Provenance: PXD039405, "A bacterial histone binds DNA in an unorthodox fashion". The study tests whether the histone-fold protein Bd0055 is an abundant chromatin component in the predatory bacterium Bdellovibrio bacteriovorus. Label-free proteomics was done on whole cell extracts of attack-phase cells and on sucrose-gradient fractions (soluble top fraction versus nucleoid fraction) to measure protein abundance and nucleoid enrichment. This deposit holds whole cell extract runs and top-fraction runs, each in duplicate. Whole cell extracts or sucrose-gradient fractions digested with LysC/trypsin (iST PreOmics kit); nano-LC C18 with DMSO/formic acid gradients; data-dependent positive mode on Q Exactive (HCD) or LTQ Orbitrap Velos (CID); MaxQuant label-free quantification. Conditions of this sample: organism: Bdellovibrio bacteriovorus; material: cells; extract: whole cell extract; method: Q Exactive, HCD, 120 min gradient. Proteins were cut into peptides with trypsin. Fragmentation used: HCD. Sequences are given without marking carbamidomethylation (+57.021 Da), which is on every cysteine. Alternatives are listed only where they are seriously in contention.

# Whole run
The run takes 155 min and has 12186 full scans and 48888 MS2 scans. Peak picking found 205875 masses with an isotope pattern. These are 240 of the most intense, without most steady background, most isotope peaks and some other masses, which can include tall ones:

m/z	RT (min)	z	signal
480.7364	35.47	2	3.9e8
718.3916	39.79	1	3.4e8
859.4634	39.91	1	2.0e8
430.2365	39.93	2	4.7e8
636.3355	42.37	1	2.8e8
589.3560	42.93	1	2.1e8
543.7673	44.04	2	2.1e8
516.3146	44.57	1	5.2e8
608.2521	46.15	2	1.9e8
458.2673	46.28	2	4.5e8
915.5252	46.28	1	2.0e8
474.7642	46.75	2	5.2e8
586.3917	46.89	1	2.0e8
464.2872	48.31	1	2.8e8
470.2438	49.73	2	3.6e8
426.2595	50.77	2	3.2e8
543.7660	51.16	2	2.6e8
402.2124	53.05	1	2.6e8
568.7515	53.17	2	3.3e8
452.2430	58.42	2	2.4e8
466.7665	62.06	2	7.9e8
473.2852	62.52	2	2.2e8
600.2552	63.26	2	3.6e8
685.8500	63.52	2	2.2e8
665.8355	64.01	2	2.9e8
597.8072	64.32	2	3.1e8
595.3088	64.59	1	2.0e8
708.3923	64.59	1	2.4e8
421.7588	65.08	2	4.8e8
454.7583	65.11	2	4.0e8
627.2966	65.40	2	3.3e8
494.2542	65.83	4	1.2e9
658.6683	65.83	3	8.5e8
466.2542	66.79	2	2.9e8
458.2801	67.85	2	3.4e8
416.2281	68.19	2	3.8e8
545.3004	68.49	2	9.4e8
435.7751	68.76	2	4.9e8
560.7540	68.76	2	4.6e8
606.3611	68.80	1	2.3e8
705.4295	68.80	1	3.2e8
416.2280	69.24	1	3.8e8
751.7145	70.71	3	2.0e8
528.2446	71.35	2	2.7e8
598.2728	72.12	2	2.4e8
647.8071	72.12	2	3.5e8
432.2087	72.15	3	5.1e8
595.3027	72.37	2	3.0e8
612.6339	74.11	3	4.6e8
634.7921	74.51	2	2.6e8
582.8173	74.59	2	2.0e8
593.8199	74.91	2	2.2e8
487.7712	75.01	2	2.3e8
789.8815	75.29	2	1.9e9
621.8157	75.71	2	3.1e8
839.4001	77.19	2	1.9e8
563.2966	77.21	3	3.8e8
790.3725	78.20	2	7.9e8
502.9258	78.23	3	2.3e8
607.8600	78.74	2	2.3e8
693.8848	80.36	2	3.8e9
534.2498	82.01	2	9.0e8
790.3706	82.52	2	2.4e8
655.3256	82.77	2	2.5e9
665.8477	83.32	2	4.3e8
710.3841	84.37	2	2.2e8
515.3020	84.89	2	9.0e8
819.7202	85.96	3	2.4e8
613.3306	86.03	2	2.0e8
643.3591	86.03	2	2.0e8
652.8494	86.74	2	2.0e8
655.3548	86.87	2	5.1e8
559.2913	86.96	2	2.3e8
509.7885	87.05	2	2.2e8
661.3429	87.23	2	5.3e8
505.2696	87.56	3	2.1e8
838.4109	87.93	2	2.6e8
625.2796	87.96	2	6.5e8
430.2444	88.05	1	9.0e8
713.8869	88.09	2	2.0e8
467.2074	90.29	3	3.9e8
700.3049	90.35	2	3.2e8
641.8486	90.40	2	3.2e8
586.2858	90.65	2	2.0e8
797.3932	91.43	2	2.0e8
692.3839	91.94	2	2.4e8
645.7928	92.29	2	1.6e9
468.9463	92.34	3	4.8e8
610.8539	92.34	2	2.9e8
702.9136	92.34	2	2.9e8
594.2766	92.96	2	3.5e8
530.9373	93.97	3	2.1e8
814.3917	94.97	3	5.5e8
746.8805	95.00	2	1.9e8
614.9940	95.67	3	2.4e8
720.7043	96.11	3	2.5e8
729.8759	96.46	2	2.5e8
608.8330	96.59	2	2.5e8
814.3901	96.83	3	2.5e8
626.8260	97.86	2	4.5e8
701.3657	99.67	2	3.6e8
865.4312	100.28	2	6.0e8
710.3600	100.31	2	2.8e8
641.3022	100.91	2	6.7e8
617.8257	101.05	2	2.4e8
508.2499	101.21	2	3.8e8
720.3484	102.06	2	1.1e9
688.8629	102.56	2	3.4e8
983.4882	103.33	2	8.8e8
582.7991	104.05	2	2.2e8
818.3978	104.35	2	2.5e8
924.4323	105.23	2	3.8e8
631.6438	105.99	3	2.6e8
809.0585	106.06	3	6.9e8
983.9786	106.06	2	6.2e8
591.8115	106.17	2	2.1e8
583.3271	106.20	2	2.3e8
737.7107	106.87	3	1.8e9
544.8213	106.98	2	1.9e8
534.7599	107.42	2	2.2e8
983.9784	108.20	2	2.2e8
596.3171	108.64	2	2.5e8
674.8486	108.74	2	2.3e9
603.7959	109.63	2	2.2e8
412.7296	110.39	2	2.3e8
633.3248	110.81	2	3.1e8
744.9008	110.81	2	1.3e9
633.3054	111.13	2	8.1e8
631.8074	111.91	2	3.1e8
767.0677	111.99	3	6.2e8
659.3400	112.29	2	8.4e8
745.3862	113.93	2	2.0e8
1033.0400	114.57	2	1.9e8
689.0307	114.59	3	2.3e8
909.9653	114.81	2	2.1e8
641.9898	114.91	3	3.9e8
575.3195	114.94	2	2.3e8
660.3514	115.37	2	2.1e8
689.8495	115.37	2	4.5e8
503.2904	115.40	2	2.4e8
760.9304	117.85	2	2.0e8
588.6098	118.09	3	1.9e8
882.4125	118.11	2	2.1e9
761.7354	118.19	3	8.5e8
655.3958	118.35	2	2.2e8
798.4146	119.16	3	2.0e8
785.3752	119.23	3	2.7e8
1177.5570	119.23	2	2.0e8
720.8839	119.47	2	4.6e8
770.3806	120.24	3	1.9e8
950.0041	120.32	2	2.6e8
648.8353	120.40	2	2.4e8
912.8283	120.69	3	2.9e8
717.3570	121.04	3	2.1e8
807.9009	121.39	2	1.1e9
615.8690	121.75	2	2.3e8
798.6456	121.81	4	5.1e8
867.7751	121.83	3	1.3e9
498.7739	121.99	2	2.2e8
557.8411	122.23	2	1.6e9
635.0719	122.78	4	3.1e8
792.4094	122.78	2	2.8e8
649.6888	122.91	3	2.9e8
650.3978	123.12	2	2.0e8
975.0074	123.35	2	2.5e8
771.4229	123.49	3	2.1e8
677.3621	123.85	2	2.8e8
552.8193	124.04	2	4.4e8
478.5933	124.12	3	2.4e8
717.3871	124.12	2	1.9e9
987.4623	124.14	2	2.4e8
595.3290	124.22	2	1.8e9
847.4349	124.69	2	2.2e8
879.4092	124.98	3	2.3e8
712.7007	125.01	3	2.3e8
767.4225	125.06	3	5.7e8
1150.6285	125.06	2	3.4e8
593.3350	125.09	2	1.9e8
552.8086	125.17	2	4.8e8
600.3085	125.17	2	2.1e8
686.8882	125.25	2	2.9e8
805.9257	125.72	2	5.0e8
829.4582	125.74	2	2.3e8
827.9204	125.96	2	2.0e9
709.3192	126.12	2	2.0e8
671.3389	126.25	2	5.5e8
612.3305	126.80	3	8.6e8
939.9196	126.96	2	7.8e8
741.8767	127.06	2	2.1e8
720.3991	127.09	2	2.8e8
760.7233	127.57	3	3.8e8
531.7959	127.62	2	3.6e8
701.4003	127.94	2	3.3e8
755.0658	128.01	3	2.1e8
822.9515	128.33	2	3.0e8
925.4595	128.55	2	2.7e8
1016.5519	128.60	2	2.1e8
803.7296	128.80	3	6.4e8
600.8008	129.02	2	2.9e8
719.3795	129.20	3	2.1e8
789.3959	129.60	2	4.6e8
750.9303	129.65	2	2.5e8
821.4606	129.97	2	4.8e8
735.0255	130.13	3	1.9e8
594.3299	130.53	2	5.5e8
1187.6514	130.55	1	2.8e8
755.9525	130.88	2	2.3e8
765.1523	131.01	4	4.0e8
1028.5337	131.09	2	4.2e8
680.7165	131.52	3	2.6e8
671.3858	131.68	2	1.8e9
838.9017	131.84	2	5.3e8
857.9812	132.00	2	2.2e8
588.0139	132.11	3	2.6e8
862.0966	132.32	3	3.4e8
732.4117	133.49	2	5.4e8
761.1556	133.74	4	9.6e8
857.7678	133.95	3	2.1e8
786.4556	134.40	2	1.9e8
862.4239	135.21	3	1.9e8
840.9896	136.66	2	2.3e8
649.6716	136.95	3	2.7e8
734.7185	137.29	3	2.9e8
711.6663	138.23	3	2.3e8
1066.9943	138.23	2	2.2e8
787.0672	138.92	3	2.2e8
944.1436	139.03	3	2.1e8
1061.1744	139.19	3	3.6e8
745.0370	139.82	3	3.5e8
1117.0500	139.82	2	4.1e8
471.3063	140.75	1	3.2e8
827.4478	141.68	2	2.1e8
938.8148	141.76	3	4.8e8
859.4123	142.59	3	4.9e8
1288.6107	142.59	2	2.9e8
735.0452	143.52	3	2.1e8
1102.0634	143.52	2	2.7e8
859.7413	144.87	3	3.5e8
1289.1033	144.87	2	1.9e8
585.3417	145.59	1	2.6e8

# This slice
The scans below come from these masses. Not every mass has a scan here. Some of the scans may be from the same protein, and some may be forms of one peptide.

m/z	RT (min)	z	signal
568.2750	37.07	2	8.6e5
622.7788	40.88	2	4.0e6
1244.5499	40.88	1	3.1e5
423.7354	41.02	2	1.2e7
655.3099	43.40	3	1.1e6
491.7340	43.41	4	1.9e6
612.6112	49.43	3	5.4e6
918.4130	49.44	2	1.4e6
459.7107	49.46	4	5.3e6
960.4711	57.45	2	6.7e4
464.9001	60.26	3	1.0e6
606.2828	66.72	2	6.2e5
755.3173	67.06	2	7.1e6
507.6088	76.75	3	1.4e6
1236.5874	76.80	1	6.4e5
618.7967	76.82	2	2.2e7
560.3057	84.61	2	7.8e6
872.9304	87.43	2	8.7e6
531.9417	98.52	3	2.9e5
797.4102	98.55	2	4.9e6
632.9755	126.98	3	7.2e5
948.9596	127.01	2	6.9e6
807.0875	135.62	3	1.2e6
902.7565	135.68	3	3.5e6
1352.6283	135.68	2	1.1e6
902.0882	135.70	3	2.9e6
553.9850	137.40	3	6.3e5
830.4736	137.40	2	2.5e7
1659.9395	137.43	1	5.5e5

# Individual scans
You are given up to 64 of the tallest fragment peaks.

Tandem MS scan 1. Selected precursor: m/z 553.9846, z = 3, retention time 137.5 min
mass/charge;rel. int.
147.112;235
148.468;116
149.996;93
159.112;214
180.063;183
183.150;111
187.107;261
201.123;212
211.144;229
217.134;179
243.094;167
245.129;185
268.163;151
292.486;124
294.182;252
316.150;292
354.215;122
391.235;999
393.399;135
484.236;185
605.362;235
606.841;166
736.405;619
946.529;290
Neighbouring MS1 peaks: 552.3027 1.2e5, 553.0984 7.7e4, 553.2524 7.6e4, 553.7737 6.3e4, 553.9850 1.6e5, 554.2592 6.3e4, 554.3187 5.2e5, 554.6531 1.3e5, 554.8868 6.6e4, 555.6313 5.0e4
Labelled peaks: 147.112 y1+, 294.182 y2+, 391.235 y3+, 605.362 y5+, 736.405 y6+, 946.529 y8+, 187.107 b2+, 268.163 b3-H2O+, 159.112 a2+, 183.150 LP-CO internal, 201.123 VT internal, 211.144 LP internal, 245.129 LM internal, 316.150 TVD internal
What it could be:
1. VSVTVDLPLMLTPFK (confidence 99%)
From: Polyhydroxyalkanoic acid system protein (Bd3312, Q6MI58)

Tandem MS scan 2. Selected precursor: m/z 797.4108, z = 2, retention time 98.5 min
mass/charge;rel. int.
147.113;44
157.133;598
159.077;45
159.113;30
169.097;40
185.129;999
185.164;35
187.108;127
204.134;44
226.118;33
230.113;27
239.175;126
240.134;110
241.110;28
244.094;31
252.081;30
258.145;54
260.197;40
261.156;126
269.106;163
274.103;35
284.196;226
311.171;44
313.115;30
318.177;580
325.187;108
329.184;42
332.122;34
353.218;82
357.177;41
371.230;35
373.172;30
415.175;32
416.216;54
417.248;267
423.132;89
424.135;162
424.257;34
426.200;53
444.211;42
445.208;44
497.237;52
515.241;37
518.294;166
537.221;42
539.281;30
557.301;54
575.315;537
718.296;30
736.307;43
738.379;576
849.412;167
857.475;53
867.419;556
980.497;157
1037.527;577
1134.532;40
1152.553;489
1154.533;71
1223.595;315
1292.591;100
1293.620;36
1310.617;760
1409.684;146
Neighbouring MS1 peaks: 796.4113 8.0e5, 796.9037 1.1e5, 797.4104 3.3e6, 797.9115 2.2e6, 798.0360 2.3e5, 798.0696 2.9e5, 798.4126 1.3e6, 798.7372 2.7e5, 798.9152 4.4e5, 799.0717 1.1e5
Labelled peaks: 147.113 y1+, 204.134 y2+, 261.156 y3+, 318.177 y4+, 417.248 y5+, 518.294 y6+, 575.315 y7+, 738.379 y8+, 867.419 y9+, 980.497 y10+, 1037.527 y11+, 1152.553 y12+, 1223.595 y13+, 1310.617 y14+, 1409.684 y15+, 185.129 b2+, 284.196 b3+, 371.230 b4+, 187.108 y2-NH3+, 849.412 y9-H2O+, 1134.532 y12-H2O+, 353.218 b4-H2O+, 424.257 b5-H2O+, 539.281 b6-H2O+, 157.133 a2+, 159.077 SA internal, 240.134 VSA-H2O internal, 244.094 ADG internal, 258.145 VSA internal, 274.103 SAD internal, 357.177 ADGL internal, 373.172 VSAD internal
What it could be:
1. ALVSADGLEYGTVGGGK (confidence 99%)
From: Putative xanthine dehydrogenase accessory factor (XdhC, Q6MJY1)

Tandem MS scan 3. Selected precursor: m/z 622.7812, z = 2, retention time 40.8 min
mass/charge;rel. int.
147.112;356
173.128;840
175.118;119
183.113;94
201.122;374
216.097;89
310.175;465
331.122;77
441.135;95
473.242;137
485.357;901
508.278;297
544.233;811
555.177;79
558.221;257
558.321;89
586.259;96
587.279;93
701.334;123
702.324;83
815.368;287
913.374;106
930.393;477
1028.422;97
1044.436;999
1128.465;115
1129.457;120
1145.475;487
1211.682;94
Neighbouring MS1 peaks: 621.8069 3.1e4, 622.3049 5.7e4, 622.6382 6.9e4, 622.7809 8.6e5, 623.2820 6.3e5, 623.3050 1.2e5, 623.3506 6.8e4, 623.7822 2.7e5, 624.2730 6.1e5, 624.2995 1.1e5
Labelled peaks: 147.112 y1+, 310.175 y2+, 473.242 y3+, 587.279 y4+, 701.334 y5+, 815.368 y6+, 930.393 y7+, 1044.436 y8+, 1145.475 y9+, 201.122 b2+, 544.233 b5+, 913.374 y7-NH3+, 1128.465 y9-NH3+, 183.113 b2-H2O+, 173.128 a2+, 216.097 TN internal, 331.122 TND internal
What it could be:
1. VTNDNNNYYK (confidence 99%)
From: Tol-Pal system protein TolB (tolB, Q6MRB2)

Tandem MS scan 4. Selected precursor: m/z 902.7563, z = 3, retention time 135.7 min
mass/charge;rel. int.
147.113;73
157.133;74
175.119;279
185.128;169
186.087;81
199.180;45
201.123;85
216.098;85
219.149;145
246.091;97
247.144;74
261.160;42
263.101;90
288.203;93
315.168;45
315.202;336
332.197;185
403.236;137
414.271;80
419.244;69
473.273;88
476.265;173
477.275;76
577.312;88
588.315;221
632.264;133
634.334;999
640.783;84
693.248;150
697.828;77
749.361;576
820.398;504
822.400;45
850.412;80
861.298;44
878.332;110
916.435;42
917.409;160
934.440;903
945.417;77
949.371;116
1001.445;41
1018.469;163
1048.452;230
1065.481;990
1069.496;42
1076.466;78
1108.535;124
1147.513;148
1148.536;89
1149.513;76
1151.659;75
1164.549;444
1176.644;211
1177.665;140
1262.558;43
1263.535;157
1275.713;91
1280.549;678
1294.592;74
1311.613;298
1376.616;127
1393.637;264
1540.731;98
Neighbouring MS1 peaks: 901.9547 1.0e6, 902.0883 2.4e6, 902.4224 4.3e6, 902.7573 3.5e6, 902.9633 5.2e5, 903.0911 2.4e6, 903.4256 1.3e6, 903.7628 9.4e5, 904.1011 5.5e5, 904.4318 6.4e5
Labelled peaks: 175.119 y1+, 288.203 y2+, 419.244 y3+, 476.265 y4+, 577.312 y5+, 634.334 y6+, 749.361 y7+, 820.398 y8+, 934.440 y9+, 1065.481 y10+, 1164.549 y11+, 1311.613 y12+, 185.128 b2+, 332.197 b3+, 403.236 b4+, 588.315 b6+, 1280.549 b12+, 1393.637 b13+, 916.435 y9-H2O+, 917.409 y9-NH3+, 1048.452 y10-NH3+, 1294.592 y12-NH3+, 1147.513 b11-H2O+, 1263.535 b12-NH3+, 1376.616 b13-NH3+, 157.133 a2+, 186.087 GQ internal, 216.098 QS internal, 219.149 FV-CO internal, 246.091 MN internal, 247.144 FV internal, 261.160 IF internal, 263.101 FD internal
What it could be:
1. IAFAGQSDNNFDIFVMNADGTGMIR selected as M+2 (confidence 99%)
From: Tol-Pal system protein TolB (tolB, Q6MRB2)

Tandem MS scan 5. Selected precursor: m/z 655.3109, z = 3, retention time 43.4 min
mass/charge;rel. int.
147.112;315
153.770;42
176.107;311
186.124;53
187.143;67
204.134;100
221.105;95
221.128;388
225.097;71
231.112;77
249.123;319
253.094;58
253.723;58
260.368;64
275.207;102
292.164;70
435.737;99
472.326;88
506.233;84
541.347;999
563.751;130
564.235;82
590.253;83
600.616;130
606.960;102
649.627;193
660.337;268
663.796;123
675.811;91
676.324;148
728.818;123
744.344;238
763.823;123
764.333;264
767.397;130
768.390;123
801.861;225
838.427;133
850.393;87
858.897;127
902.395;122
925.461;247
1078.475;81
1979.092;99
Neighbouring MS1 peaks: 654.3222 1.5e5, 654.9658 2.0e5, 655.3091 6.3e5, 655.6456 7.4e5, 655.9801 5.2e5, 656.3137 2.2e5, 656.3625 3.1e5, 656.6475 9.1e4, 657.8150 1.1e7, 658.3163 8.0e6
Labelled peaks: 147.112 y1+, 275.207 y2+, 767.397 y6+, 838.427 y7+, 925.461 y8+, 675.811 y12++, 744.344 y13++, 801.861 y14++, 249.123 b2+, 902.395 b8+, 563.751 b10++, 663.796 b12++, 763.823 b14++, 231.112 b2-H2O+, 590.253 b11-H2O++, 221.128 a2+, 649.627 precursor-NH3+++, 225.097 HS internal, 253.094 DH internal, 292.164 YK internal
What it could be:
1. FTIDHSSNHSAEEAYKK (confidence 99%)
From: Polyhydroxyalkanoic acid system protein (Bd3312, Q6MI58)

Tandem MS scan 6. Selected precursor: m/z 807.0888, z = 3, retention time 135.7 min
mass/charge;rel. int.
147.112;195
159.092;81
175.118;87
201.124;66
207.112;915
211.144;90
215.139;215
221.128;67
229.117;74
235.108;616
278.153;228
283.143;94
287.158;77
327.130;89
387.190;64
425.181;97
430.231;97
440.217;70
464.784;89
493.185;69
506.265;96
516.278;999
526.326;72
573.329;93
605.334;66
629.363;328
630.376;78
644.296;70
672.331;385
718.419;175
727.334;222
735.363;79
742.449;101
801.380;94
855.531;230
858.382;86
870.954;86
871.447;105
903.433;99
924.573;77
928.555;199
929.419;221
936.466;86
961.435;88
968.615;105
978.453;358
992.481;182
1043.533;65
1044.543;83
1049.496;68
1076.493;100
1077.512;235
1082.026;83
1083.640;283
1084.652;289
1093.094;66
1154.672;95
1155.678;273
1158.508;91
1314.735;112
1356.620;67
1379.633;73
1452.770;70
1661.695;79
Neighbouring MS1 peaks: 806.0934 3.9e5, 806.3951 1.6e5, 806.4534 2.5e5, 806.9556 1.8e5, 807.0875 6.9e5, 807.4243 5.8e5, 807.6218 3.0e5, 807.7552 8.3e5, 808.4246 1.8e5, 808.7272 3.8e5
Labelled peaks: 147.112 y1+, 278.153 y2+, 506.265 y4+, 605.334 y5+, 718.419 y6+, 928.555 y8+, 464.784 y8++, 629.363 y11++, 1314.735 y12+, 870.954 y16++, 936.466 y17++, 1043.533 y19++, 235.108 b2+, 207.112 a2+, 387.190 GTDL internal
What it could be:
1. SFVTLMTMGHGTDLPILVEVMK (confidence 99%)
From: Putative xanthine dehydrogenase accessory factor (XdhC, Q6MJY1)

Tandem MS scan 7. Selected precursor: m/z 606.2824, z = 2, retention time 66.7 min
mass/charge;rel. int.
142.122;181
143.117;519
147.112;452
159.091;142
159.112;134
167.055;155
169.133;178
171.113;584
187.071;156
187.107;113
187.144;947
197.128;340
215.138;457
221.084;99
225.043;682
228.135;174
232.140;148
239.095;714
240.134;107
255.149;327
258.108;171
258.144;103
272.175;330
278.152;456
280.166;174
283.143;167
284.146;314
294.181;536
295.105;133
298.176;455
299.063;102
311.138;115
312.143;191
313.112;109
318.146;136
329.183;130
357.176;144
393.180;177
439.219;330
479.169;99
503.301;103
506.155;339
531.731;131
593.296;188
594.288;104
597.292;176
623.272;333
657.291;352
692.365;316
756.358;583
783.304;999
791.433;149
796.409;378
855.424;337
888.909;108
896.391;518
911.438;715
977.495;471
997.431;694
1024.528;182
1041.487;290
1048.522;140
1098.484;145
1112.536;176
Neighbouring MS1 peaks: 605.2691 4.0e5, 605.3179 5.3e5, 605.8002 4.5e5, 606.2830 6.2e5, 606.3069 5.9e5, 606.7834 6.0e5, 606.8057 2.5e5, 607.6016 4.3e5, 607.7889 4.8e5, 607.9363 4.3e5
Labelled peaks: 147.112 y1+, 278.152 y2+, 393.180 y3+, 623.272 y5+, 312.143 y5++, 783.304 y6+, 896.391 y7+, 997.431 y8+, 1098.484 y9+, 215.138 b2+, 197.128 b2-H2O+, 298.176 b3-H2O+, 187.144 a2+, 597.292 precursor-H2O++, 506.155 CTED internal
What it could be:
1. LTTICTEDMK (confidence 90%)
From: Putative xanthine dehydrogenase accessory factor (XdhC, Q6MJY1)

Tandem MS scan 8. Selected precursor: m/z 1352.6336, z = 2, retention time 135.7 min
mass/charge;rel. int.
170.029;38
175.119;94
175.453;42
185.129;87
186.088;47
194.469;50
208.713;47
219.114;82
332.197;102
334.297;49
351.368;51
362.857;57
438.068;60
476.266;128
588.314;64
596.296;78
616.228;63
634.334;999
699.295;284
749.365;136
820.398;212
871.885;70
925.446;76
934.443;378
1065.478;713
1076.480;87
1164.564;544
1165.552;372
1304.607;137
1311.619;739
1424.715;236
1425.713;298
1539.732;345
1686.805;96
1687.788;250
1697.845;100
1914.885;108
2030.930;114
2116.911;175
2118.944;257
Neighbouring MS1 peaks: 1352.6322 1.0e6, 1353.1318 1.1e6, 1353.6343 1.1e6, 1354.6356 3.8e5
Labelled peaks: 175.119 y1+, 476.266 y4+, 634.334 y6+, 749.365 y7+, 820.398 y8+, 934.443 y9+, 1065.478 y10+, 1164.564 y11+, 1311.619 y12+, 1424.715 y13+, 1539.732 y14+, 1686.805 y15+, 1914.885 y17+, 185.129 b2+, 332.197 b3+, 588.314 b6+, 186.088 GQ internal, 219.114 AF internal, 1425.713 y13+ isotope
What it could be:
1. IAFAGQSDNNFDIFVMNADGTGMIR (confidence 99%)
From: Tol-Pal system protein TolB (tolB, Q6MRB2)

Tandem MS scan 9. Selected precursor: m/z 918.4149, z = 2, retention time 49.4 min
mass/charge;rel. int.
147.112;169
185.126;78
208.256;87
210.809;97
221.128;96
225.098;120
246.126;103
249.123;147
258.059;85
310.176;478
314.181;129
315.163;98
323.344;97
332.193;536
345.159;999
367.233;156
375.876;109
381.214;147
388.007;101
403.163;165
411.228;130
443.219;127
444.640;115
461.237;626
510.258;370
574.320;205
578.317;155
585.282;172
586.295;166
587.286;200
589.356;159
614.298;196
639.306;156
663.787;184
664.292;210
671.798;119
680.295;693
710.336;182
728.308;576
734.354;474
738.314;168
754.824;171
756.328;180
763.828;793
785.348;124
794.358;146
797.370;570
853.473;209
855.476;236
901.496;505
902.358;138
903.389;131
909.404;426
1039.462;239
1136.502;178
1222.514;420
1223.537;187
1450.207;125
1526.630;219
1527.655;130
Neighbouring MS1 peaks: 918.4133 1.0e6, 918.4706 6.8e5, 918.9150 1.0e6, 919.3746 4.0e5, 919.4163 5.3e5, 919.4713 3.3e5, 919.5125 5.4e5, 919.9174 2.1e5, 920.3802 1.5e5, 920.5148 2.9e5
Compared with scan 5, the neutral mass is about 128.10 Da lighter. Shared peaks include that scan's b2+, b12++, b14++ and y1+. Shifted by that mass, divided by the ion's charge: that scan's y6+ to 639.306 (y5+ here), y7+ to 710.336 (y6+ here), y8+ to 797.370 (y7+ here), y13++ to 680.295 (y12++ here).
Labelled peaks: 147.112 y1+, 310.176 y2+, 381.214 y3+, 510.258 y4+, 639.306 y5+, 710.336 y6+, 797.370 y7+, 1222.514 y11+, 680.295 y12++, 794.358 y14++, 249.123 b2+, 614.298 b5+, 1039.462 b9+, 663.787 b12++, 728.308 b13++, 1526.630 b14+, 763.828 b14++, 671.798 y12-NH3++, 785.348 y14-H2O++, 754.824 b14-H2O++, 221.128 a2+, 586.295 a5+, 909.404 precursor-H2O++, 225.098 HS internal, 664.292 b12++ isotope
What it could be:
1. FTIDHSSNHSAEEAYK (confidence 99%)
From: Polyhydroxyalkanoic acid system protein (Bd3312, Q6MI58)

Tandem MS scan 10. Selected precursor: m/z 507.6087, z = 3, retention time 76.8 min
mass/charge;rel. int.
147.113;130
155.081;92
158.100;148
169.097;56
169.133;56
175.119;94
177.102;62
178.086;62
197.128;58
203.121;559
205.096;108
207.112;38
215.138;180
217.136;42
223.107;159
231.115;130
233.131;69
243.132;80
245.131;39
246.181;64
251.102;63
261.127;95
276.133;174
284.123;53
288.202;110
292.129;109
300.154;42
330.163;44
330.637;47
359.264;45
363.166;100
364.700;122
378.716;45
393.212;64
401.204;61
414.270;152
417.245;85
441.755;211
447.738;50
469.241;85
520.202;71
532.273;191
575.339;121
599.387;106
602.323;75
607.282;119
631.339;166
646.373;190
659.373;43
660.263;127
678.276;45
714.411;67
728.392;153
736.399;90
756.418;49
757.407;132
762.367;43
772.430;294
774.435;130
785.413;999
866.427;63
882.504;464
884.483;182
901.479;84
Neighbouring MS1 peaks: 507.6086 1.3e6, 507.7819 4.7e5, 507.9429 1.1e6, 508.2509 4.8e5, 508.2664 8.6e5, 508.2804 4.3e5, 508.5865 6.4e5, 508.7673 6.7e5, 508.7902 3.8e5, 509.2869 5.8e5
Labelled peaks: no ion series assigned
What it could be: no reliable match
Seems to contain ions of: LEGLNAEIR [z=2] - 175.119 y1+, 243.132 b2+, 288.202 y2+, 300.154 b3+, 417.245 y3+, 602.323 y5+, 772.430 y7+, 901.479 y8+

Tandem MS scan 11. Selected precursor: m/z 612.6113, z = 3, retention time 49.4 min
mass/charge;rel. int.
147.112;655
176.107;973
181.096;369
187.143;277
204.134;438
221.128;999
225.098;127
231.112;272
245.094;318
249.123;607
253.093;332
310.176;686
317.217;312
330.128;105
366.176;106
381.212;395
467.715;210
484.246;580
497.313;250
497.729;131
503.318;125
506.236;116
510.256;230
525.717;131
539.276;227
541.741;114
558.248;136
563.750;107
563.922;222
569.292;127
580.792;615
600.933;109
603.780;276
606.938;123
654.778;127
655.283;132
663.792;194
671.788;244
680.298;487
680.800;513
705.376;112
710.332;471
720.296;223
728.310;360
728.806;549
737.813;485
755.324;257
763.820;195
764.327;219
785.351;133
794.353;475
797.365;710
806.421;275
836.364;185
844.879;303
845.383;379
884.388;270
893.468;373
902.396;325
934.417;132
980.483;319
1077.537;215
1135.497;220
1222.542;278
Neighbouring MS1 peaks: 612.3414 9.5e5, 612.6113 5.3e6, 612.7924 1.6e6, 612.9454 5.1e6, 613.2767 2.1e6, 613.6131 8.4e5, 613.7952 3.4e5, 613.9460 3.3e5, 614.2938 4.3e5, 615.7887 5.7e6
The same neutral mass as scan 9, at another charge and at about the same time. The peaks in common include scan 9's y1+, y2+, y3+, y4+, y6+, y7+, y12++ and y14++.
Labelled peaks: 147.112 y1+, 310.176 y2+, 381.212 y3+, 510.256 y4+, 710.332 y6+, 797.365 y7+, 934.417 y8+, 467.715 y8++, 1135.497 y10+, 1222.542 y11+, 680.298 y12++, 737.813 y13++, 794.353 y14++, 844.879 y15++, 249.123 b2+, 902.396 b8+, 563.750 b10++, 663.792 b12++, 728.310 b13++, 763.820 b14++, 671.788 y12-NH3++, 728.806 y13-H2O++, 785.351 y14-H2O++, 231.112 b2-H2O+, 884.388 b8-H2O+, 654.778 b12-H2O++, 655.283 b12-NH3++, 836.364 b15-H2O++, 221.128 a2+, 606.938 precursor-NH3+++, 225.098 HS internal, 253.093 DH internal, 330.128 AEE internal, 366.176 IDH internal, 680.800 y12++ isotope, 764.327 b14++ isotope, 845.383 y15++ isotope
What it could be:
1. FTIDHSSNHSAEEAYK (confidence 99%)
From: Polyhydroxyalkanoic acid system protein (Bd3312, Q6MI58)

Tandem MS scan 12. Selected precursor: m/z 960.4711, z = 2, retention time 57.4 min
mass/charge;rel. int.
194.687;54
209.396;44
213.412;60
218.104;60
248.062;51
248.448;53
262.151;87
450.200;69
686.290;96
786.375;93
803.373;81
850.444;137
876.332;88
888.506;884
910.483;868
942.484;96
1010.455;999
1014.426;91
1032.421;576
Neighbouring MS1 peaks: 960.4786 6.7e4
Labelled peaks: no ion series assigned
What it could be: no confident match

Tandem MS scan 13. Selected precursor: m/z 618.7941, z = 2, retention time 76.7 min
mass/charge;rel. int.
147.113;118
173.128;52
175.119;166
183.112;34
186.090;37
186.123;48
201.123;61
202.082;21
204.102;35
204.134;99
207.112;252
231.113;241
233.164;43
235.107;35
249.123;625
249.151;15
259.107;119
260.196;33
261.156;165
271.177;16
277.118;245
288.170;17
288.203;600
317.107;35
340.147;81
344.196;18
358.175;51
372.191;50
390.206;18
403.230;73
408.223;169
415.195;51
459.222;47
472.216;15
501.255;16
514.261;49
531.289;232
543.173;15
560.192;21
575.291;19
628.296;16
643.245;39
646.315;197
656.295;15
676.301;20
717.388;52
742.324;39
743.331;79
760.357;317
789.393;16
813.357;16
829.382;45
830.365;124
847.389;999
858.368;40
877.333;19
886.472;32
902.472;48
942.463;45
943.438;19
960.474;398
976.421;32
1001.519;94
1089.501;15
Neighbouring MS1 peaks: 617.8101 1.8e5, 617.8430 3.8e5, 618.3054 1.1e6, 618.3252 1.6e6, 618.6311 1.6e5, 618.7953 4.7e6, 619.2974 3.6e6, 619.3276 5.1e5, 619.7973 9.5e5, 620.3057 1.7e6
Labelled peaks: 175.119 y1+, 288.203 y2+, 403.230 y3+, 531.289 y4+, 646.315 y5+, 760.357 y6+, 847.389 y7+, 960.474 y8+, 277.118 b2+, 390.206 b3+, 271.177 y2-NH3+, 514.261 y4-NH3+, 743.331 y6-NH3+, 829.382 y7-H2O+, 830.365 y7-NH3+, 415.195 y7-H2O++, 942.463 y8-H2O+, 259.107 b2-H2O+, 372.191 b3-H2O+, 459.222 b4-H2O+, 249.123 a2+, 173.128 LS-CO internal, 183.112 LS-H2O internal, 201.123 LS internal, 202.082 SN internal, 317.107 SND internal
What it could be:
1. EFLSNDQDIR (confidence 99%)
From: Polyhydroxyalkanoic acid system protein (Bd3312, Q6MI58)

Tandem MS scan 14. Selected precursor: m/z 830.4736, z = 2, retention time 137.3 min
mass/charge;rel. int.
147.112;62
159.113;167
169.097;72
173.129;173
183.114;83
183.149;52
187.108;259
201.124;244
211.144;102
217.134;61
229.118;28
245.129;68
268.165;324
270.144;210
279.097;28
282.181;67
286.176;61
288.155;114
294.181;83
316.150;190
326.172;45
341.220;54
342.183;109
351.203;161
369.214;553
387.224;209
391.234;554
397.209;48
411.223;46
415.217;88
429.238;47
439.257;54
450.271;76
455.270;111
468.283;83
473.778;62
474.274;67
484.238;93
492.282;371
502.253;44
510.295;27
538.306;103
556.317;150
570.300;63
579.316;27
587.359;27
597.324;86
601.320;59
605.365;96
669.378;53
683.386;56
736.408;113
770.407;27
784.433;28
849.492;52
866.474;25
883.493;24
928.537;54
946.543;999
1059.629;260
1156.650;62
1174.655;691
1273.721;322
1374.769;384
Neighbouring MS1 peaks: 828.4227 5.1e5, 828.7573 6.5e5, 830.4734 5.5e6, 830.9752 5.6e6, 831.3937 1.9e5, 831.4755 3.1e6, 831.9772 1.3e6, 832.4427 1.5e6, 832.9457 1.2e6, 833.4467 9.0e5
Same neutral mass as scan 1, in a different charge state and at about the same time. The peaks in common include that scan's b2+, y1+, y2+, y3+, y5+, y6+ and y8+.
Labelled peaks: 147.112 y1+, 294.181 y2+, 391.234 y3+, 492.282 y4+, 605.365 y5+, 736.408 y6+, 849.492 y7+, 946.543 y8+, 473.778 y8++, 1059.629 y9+, 1174.655 y10+, 1273.721 y11+, 1374.769 y12+, 187.108 b2+, 286.176 b3+, 387.224 b4+, 601.320 b6+, 474.274 y4-H2O+, 587.359 y5-H2O+, 928.537 y8-H2O+, 1156.650 y10-H2O+, 579.316 y10-NH3++, 169.097 b2-H2O+, 268.165 b3-H2O+, 369.214 b4-H2O+, 468.283 b5-H2O+, 159.113 a2+, 173.129 VT-CO internal, 183.114 VT-H2O internal, 183.149 LP-CO internal, 201.124 VT internal, 211.144 LP internal, 217.134 PF-CO internal, 229.118 DL internal, 245.129 PF internal, 270.144 SVT-H2O internal, 288.155 SVT internal, 316.150 TVD internal, 326.172 DLP internal, 342.183 PLM internal, 415.217 VTVD internal, 439.257 DLPL internal, 455.270 LPLM internal, 556.317 PLMLT internal
What it could be:
1. VSVTVDLPLMLTPFK (confidence 99%)
From: Polyhydroxyalkanoic acid system protein (Bd3312, Q6MI58)

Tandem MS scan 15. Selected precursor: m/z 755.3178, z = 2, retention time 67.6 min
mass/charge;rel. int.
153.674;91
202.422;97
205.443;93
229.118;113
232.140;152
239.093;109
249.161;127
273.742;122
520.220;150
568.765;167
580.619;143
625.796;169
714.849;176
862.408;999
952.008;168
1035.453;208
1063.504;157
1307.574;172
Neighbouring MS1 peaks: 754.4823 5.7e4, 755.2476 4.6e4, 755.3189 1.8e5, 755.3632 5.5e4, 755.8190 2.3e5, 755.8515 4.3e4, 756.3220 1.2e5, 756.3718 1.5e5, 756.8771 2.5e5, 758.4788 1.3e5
Labelled peaks: 232.140 y2+, 862.408 y8+, 1307.574 y12+
What it could be:
1. MASNEDPSFSPDGR (confidence 60%)
From: Tol-Pal system protein TolB (tolB, Q6MRB2), if the peptide is right

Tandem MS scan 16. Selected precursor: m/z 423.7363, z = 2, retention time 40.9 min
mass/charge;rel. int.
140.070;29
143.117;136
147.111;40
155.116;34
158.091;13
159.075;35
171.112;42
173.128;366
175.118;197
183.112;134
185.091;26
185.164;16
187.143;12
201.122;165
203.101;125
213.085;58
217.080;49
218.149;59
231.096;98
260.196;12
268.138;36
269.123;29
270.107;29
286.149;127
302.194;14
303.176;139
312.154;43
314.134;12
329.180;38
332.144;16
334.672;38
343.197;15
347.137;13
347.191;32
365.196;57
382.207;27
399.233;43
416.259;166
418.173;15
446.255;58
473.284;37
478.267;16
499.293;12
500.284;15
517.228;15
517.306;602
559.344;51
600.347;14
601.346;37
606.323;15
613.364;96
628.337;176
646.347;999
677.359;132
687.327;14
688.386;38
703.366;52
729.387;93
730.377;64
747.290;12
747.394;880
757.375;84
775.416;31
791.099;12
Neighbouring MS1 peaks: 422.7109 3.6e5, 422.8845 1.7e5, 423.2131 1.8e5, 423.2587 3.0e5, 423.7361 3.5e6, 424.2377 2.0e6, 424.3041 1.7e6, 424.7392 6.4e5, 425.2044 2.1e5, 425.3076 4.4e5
Labelled peaks: 175.118 y1+, 303.176 y2+, 416.259 y3+, 517.306 y4+, 646.347 y5+, 747.394 y6+, 201.122 b2+, 158.091 y1-NH3+, 286.149 y2-NH3+, 399.233 y3-NH3+, 499.293 y4-H2O+, 500.284 y4-NH3+, 628.337 y5-H2O+, 729.387 y6-H2O+, 365.196 y6-H2O++, 183.112 b2-H2O+, 312.154 b3-H2O+, 173.128 a2+, 203.101 TE-CO internal, 213.085 TE-H2O internal, 231.096 TE internal, 314.134 TET-H2O internal, 332.144 TET internal, 343.197 TLQ internal
What it could be:
1. VTETLQR (confidence 99%)
From: Polyhydroxyalkanoic acid system protein (Bd3312, Q6MI58)

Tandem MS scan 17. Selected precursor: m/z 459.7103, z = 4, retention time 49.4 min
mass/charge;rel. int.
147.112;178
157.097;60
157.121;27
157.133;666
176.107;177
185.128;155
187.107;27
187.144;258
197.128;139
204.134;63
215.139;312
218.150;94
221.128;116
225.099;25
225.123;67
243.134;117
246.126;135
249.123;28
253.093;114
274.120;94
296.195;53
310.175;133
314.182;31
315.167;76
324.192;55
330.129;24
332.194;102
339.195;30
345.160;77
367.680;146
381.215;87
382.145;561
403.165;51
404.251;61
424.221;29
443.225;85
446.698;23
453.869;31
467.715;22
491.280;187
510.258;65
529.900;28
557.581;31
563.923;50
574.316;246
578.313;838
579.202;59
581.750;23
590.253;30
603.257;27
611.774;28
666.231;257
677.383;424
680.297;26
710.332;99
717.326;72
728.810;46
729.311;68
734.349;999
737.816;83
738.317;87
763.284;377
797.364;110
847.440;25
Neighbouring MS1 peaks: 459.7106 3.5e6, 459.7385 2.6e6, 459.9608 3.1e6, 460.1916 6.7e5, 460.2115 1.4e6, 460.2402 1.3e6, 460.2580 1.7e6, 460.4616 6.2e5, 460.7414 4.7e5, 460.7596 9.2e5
The same neutral mass as scan 11, at another charge and at about the same time. The peaks in common include scan 11's y2+, y3+, y4+, y6+, y7+, y8++, y12++ and y13++.
Labelled peaks: 147.112 y1+, 310.175 y2+, 381.215 y3+, 510.258 y4+, 710.332 y6+, 797.364 y7+, 467.715 y8++, 611.774 y11++, 680.297 y12++, 453.869 y12+++, 737.816 y13++, 529.900 y14+++, 249.123 b2+, 603.257 y11-NH3++, 728.810 y13-H2O++, 729.311 y13-NH3++, 590.253 b11-H2O++, 221.128 a2+, 738.317 y13++ isotope
What it could be:
1. FTIDHSSNHSAEEAYK (confidence 90%)
From: Polyhydroxyalkanoic acid system protein (Bd3312, Q6MI58)

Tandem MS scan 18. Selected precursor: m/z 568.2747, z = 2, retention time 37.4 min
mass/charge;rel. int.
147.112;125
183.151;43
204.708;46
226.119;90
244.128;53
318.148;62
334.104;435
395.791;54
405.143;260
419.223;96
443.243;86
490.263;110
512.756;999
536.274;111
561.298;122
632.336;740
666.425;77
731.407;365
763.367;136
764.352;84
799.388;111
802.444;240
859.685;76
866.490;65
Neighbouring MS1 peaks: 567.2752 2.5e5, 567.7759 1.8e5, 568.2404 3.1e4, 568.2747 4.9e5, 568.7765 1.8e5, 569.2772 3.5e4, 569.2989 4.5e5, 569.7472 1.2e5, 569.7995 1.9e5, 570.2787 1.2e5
Labelled peaks: 147.112 y1+, 419.223 y5+, 490.263 y6+, 561.298 y7+, 632.336 y8+, 731.407 y9+, 802.444 y10+, 334.104 b3+, 405.143 b4+, 536.274 precursor-CH4SO++, 318.148 M[+15.9949]AV internal
What it could be:
1. ADM[+15.9949]AVAAAGAGSK (confidence 99%)
From: Polyhydroxyalkanoic acid system protein (Bd3312, Q6MI58)

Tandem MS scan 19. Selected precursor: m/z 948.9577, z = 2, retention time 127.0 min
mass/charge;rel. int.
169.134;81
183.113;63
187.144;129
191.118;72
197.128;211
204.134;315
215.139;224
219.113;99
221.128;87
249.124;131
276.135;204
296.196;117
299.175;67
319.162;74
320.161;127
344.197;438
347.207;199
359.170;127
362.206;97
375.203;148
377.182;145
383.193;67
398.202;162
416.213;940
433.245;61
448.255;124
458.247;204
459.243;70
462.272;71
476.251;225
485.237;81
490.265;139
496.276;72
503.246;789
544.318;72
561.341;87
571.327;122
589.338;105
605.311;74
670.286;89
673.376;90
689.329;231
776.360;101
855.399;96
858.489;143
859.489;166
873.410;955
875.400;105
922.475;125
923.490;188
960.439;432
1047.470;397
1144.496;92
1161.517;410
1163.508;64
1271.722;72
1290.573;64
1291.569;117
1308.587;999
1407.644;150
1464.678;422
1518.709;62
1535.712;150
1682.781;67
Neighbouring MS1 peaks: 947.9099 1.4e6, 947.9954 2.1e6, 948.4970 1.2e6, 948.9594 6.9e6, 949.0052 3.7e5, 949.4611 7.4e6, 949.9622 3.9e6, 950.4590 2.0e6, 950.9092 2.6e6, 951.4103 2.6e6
Labelled peaks: 204.134 y2+, 319.162 y3+, 416.213 y4+, 503.246 y5+, 689.329 y6+, 776.360 y7+, 873.410 y8+, 960.439 y9+, 1047.470 y10+, 1161.517 y11+, 1308.587 y12+, 1407.644 y13+, 1464.678 y14+, 1535.712 y15+, 1682.781 y16+, 215.139 b2+, 362.206 b3+, 433.245 b4+, 490.265 b5+, 589.338 b6+, 398.202 y4-H2O+, 485.237 y5-H2O+, 855.399 y8-H2O+, 1144.496 y11-NH3+, 1290.573 y12-H2O+, 1291.569 y12-NH3+, 197.128 b2-H2O+, 344.197 b3-H2O+, 571.327 b6-H2O+, 187.144 a2+, 462.272 a5+, 561.341 a6+, 191.118 FA-CO internal, 219.113 FA internal, 221.128 TF-CO internal, 249.124 TF internal, 276.135 FAG internal, 320.161 TFA internal, 375.203 FAGV internal, 377.182 TFAG internal, 670.286 PSWSPD internal
What it could be:
1. ITFAGVFNSSPSWSPDGK (confidence 99%)
From: Tol-Pal system protein TolB (tolB, Q6MRB2)

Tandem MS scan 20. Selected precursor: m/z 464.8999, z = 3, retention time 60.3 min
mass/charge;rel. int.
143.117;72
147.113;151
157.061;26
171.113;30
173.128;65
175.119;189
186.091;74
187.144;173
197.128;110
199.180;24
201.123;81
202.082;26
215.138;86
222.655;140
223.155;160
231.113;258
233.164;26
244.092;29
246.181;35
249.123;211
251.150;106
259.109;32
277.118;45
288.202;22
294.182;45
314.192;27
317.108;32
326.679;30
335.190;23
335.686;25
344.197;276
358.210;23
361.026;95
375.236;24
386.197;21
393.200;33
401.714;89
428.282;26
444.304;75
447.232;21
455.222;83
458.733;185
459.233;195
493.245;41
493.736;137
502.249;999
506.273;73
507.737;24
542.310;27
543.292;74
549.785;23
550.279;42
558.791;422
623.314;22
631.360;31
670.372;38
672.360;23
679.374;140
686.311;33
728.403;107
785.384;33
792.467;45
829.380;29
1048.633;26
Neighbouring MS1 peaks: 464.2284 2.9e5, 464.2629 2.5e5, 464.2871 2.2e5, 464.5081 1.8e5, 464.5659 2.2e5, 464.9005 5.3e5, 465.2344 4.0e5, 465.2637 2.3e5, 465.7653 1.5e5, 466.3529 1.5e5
Relative to scan 13, the neutral mass is about 156.10 Da heavier. The peaks in common include scan 13's b2+ and y1+. Moved by the same mass: that scan's y2+ to 444.304 (y3+ here).
Labelled peaks: 175.119 y1+, 444.304 y3+, 222.655 y3++, 344.197 y5++, 401.714 y6++, 458.733 y7++, 502.249 y8++, 558.791 y9++, 277.118 b2+, 314.192 y2-NH3+, 335.190 y5-H2O++, 335.686 y5-NH3++, 785.384 y6-NH3+, 393.200 y6-NH3++, 493.245 y8-H2O++, 493.736 y8-NH3++, 549.785 y9-H2O++, 550.279 y9-NH3++, 623.314 y10-H2O++, 259.109 b2-H2O+, 249.123 a2+, 173.128 LS-CO internal, 201.123 LS internal, 202.082 SN internal, 244.092 DQ internal, 317.108 SND internal, 459.233 y7++ isotope
What it could be:
1. EFLSNDQDIRR (confidence 99%)
From: Polyhydroxyalkanoic acid system protein (Bd3312, Q6MI58)

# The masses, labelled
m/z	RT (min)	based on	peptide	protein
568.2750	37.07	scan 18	ADM[+15.9949]AVAAAGAGSK	Polyhydroxyalkanoic acid system protein (Q6MI58)
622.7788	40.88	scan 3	VTNDNNNYYK	tolB
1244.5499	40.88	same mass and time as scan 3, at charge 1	VTNDNNNYYK	tolB
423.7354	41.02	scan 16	VTETLQR	Polyhydroxyalkanoic acid system protein (Q6MI58)
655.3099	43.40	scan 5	FTIDHSSNHSAEEAYKK	Polyhydroxyalkanoic acid system protein (Q6MI58)
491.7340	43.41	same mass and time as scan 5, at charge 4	FTIDHSSNHSAEEAYKK	Polyhydroxyalkanoic acid system protein (Q6MI58)
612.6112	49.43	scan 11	FTIDHSSNHSAEEAYK	Polyhydroxyalkanoic acid system protein (Q6MI58)
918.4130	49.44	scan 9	FTIDHSSNHSAEEAYK	Polyhydroxyalkanoic acid system protein (Q6MI58)
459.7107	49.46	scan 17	FTIDHSSNHSAEEAYK	Polyhydroxyalkanoic acid system protein (Q6MI58)
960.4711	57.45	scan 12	unlabelled	-
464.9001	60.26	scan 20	EFLSNDQDIRR	Polyhydroxyalkanoic acid system protein (Q6MI58)
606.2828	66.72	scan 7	LTTICTEDMK	XdhC
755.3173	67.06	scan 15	MASNEDPSFSPDGR (uncertain)	tolB, if the peptide is right
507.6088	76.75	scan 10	unlabelled	-
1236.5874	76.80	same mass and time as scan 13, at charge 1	EFLSNDQDIR	Polyhydroxyalkanoic acid system protein (Q6MI58)
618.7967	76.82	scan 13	EFLSNDQDIR	Polyhydroxyalkanoic acid system protein (Q6MI58)
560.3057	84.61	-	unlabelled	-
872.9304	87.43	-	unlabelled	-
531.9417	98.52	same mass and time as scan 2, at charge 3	ALVSADGLEYGTVGGGK	XdhC
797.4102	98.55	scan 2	ALVSADGLEYGTVGGGK	XdhC
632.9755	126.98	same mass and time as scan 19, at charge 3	ITFAGVFNSSPSWSPDGK	tolB
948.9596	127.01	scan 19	ITFAGVFNSSPSWSPDGK	tolB
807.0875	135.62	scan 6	SFVTLMTMGHGTDLPILVEVMK	XdhC
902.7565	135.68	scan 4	IAFAGQSDNNFDIFVMNADGTGMIR selected as M+2	tolB
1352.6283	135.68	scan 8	IAFAGQSDNNFDIFVMNADGTGMIR	tolB
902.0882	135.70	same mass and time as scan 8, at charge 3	IAFAGQSDNNFDIFVMNADGTGMIR	tolB
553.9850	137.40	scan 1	VSVTVDLPLMLTPFK	Polyhydroxyalkanoic acid system protein (Q6MI58)
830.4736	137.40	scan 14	VSVTVDLPLMLTPFK	Polyhydroxyalkanoic acid system protein (Q6MI58)
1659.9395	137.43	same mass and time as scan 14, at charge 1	VSVTVDLPLMLTPFK	Polyhydroxyalkanoic acid system protein (Q6MI58)

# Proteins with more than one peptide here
- Scans 1, 5, 9, 11, 13, 14, 16, 17, 18 and 20: 7 peptides of Polyhydroxyalkanoic acid system protein (Bd3312, Q6MI58). These scans cover residues 4-20, 23-33, 58-85 and 88-94 of its 101 residues.
- Scans 2, 6 and 7: 3 peptides of Putative xanthine dehydrogenase accessory factor (XdhC, Q6MJY1). These scans cover residues 40-56, 151-160 and 170-191 of its 260 residues.
- Scans 3, 4, 8 and 19: 3 peptides of Tol-Pal system protein TolB (tolB, Q6MRB2). These scans cover residues 350-367, 369-393 and 444-453 of its 461 residues. Scan 15 may belong here too.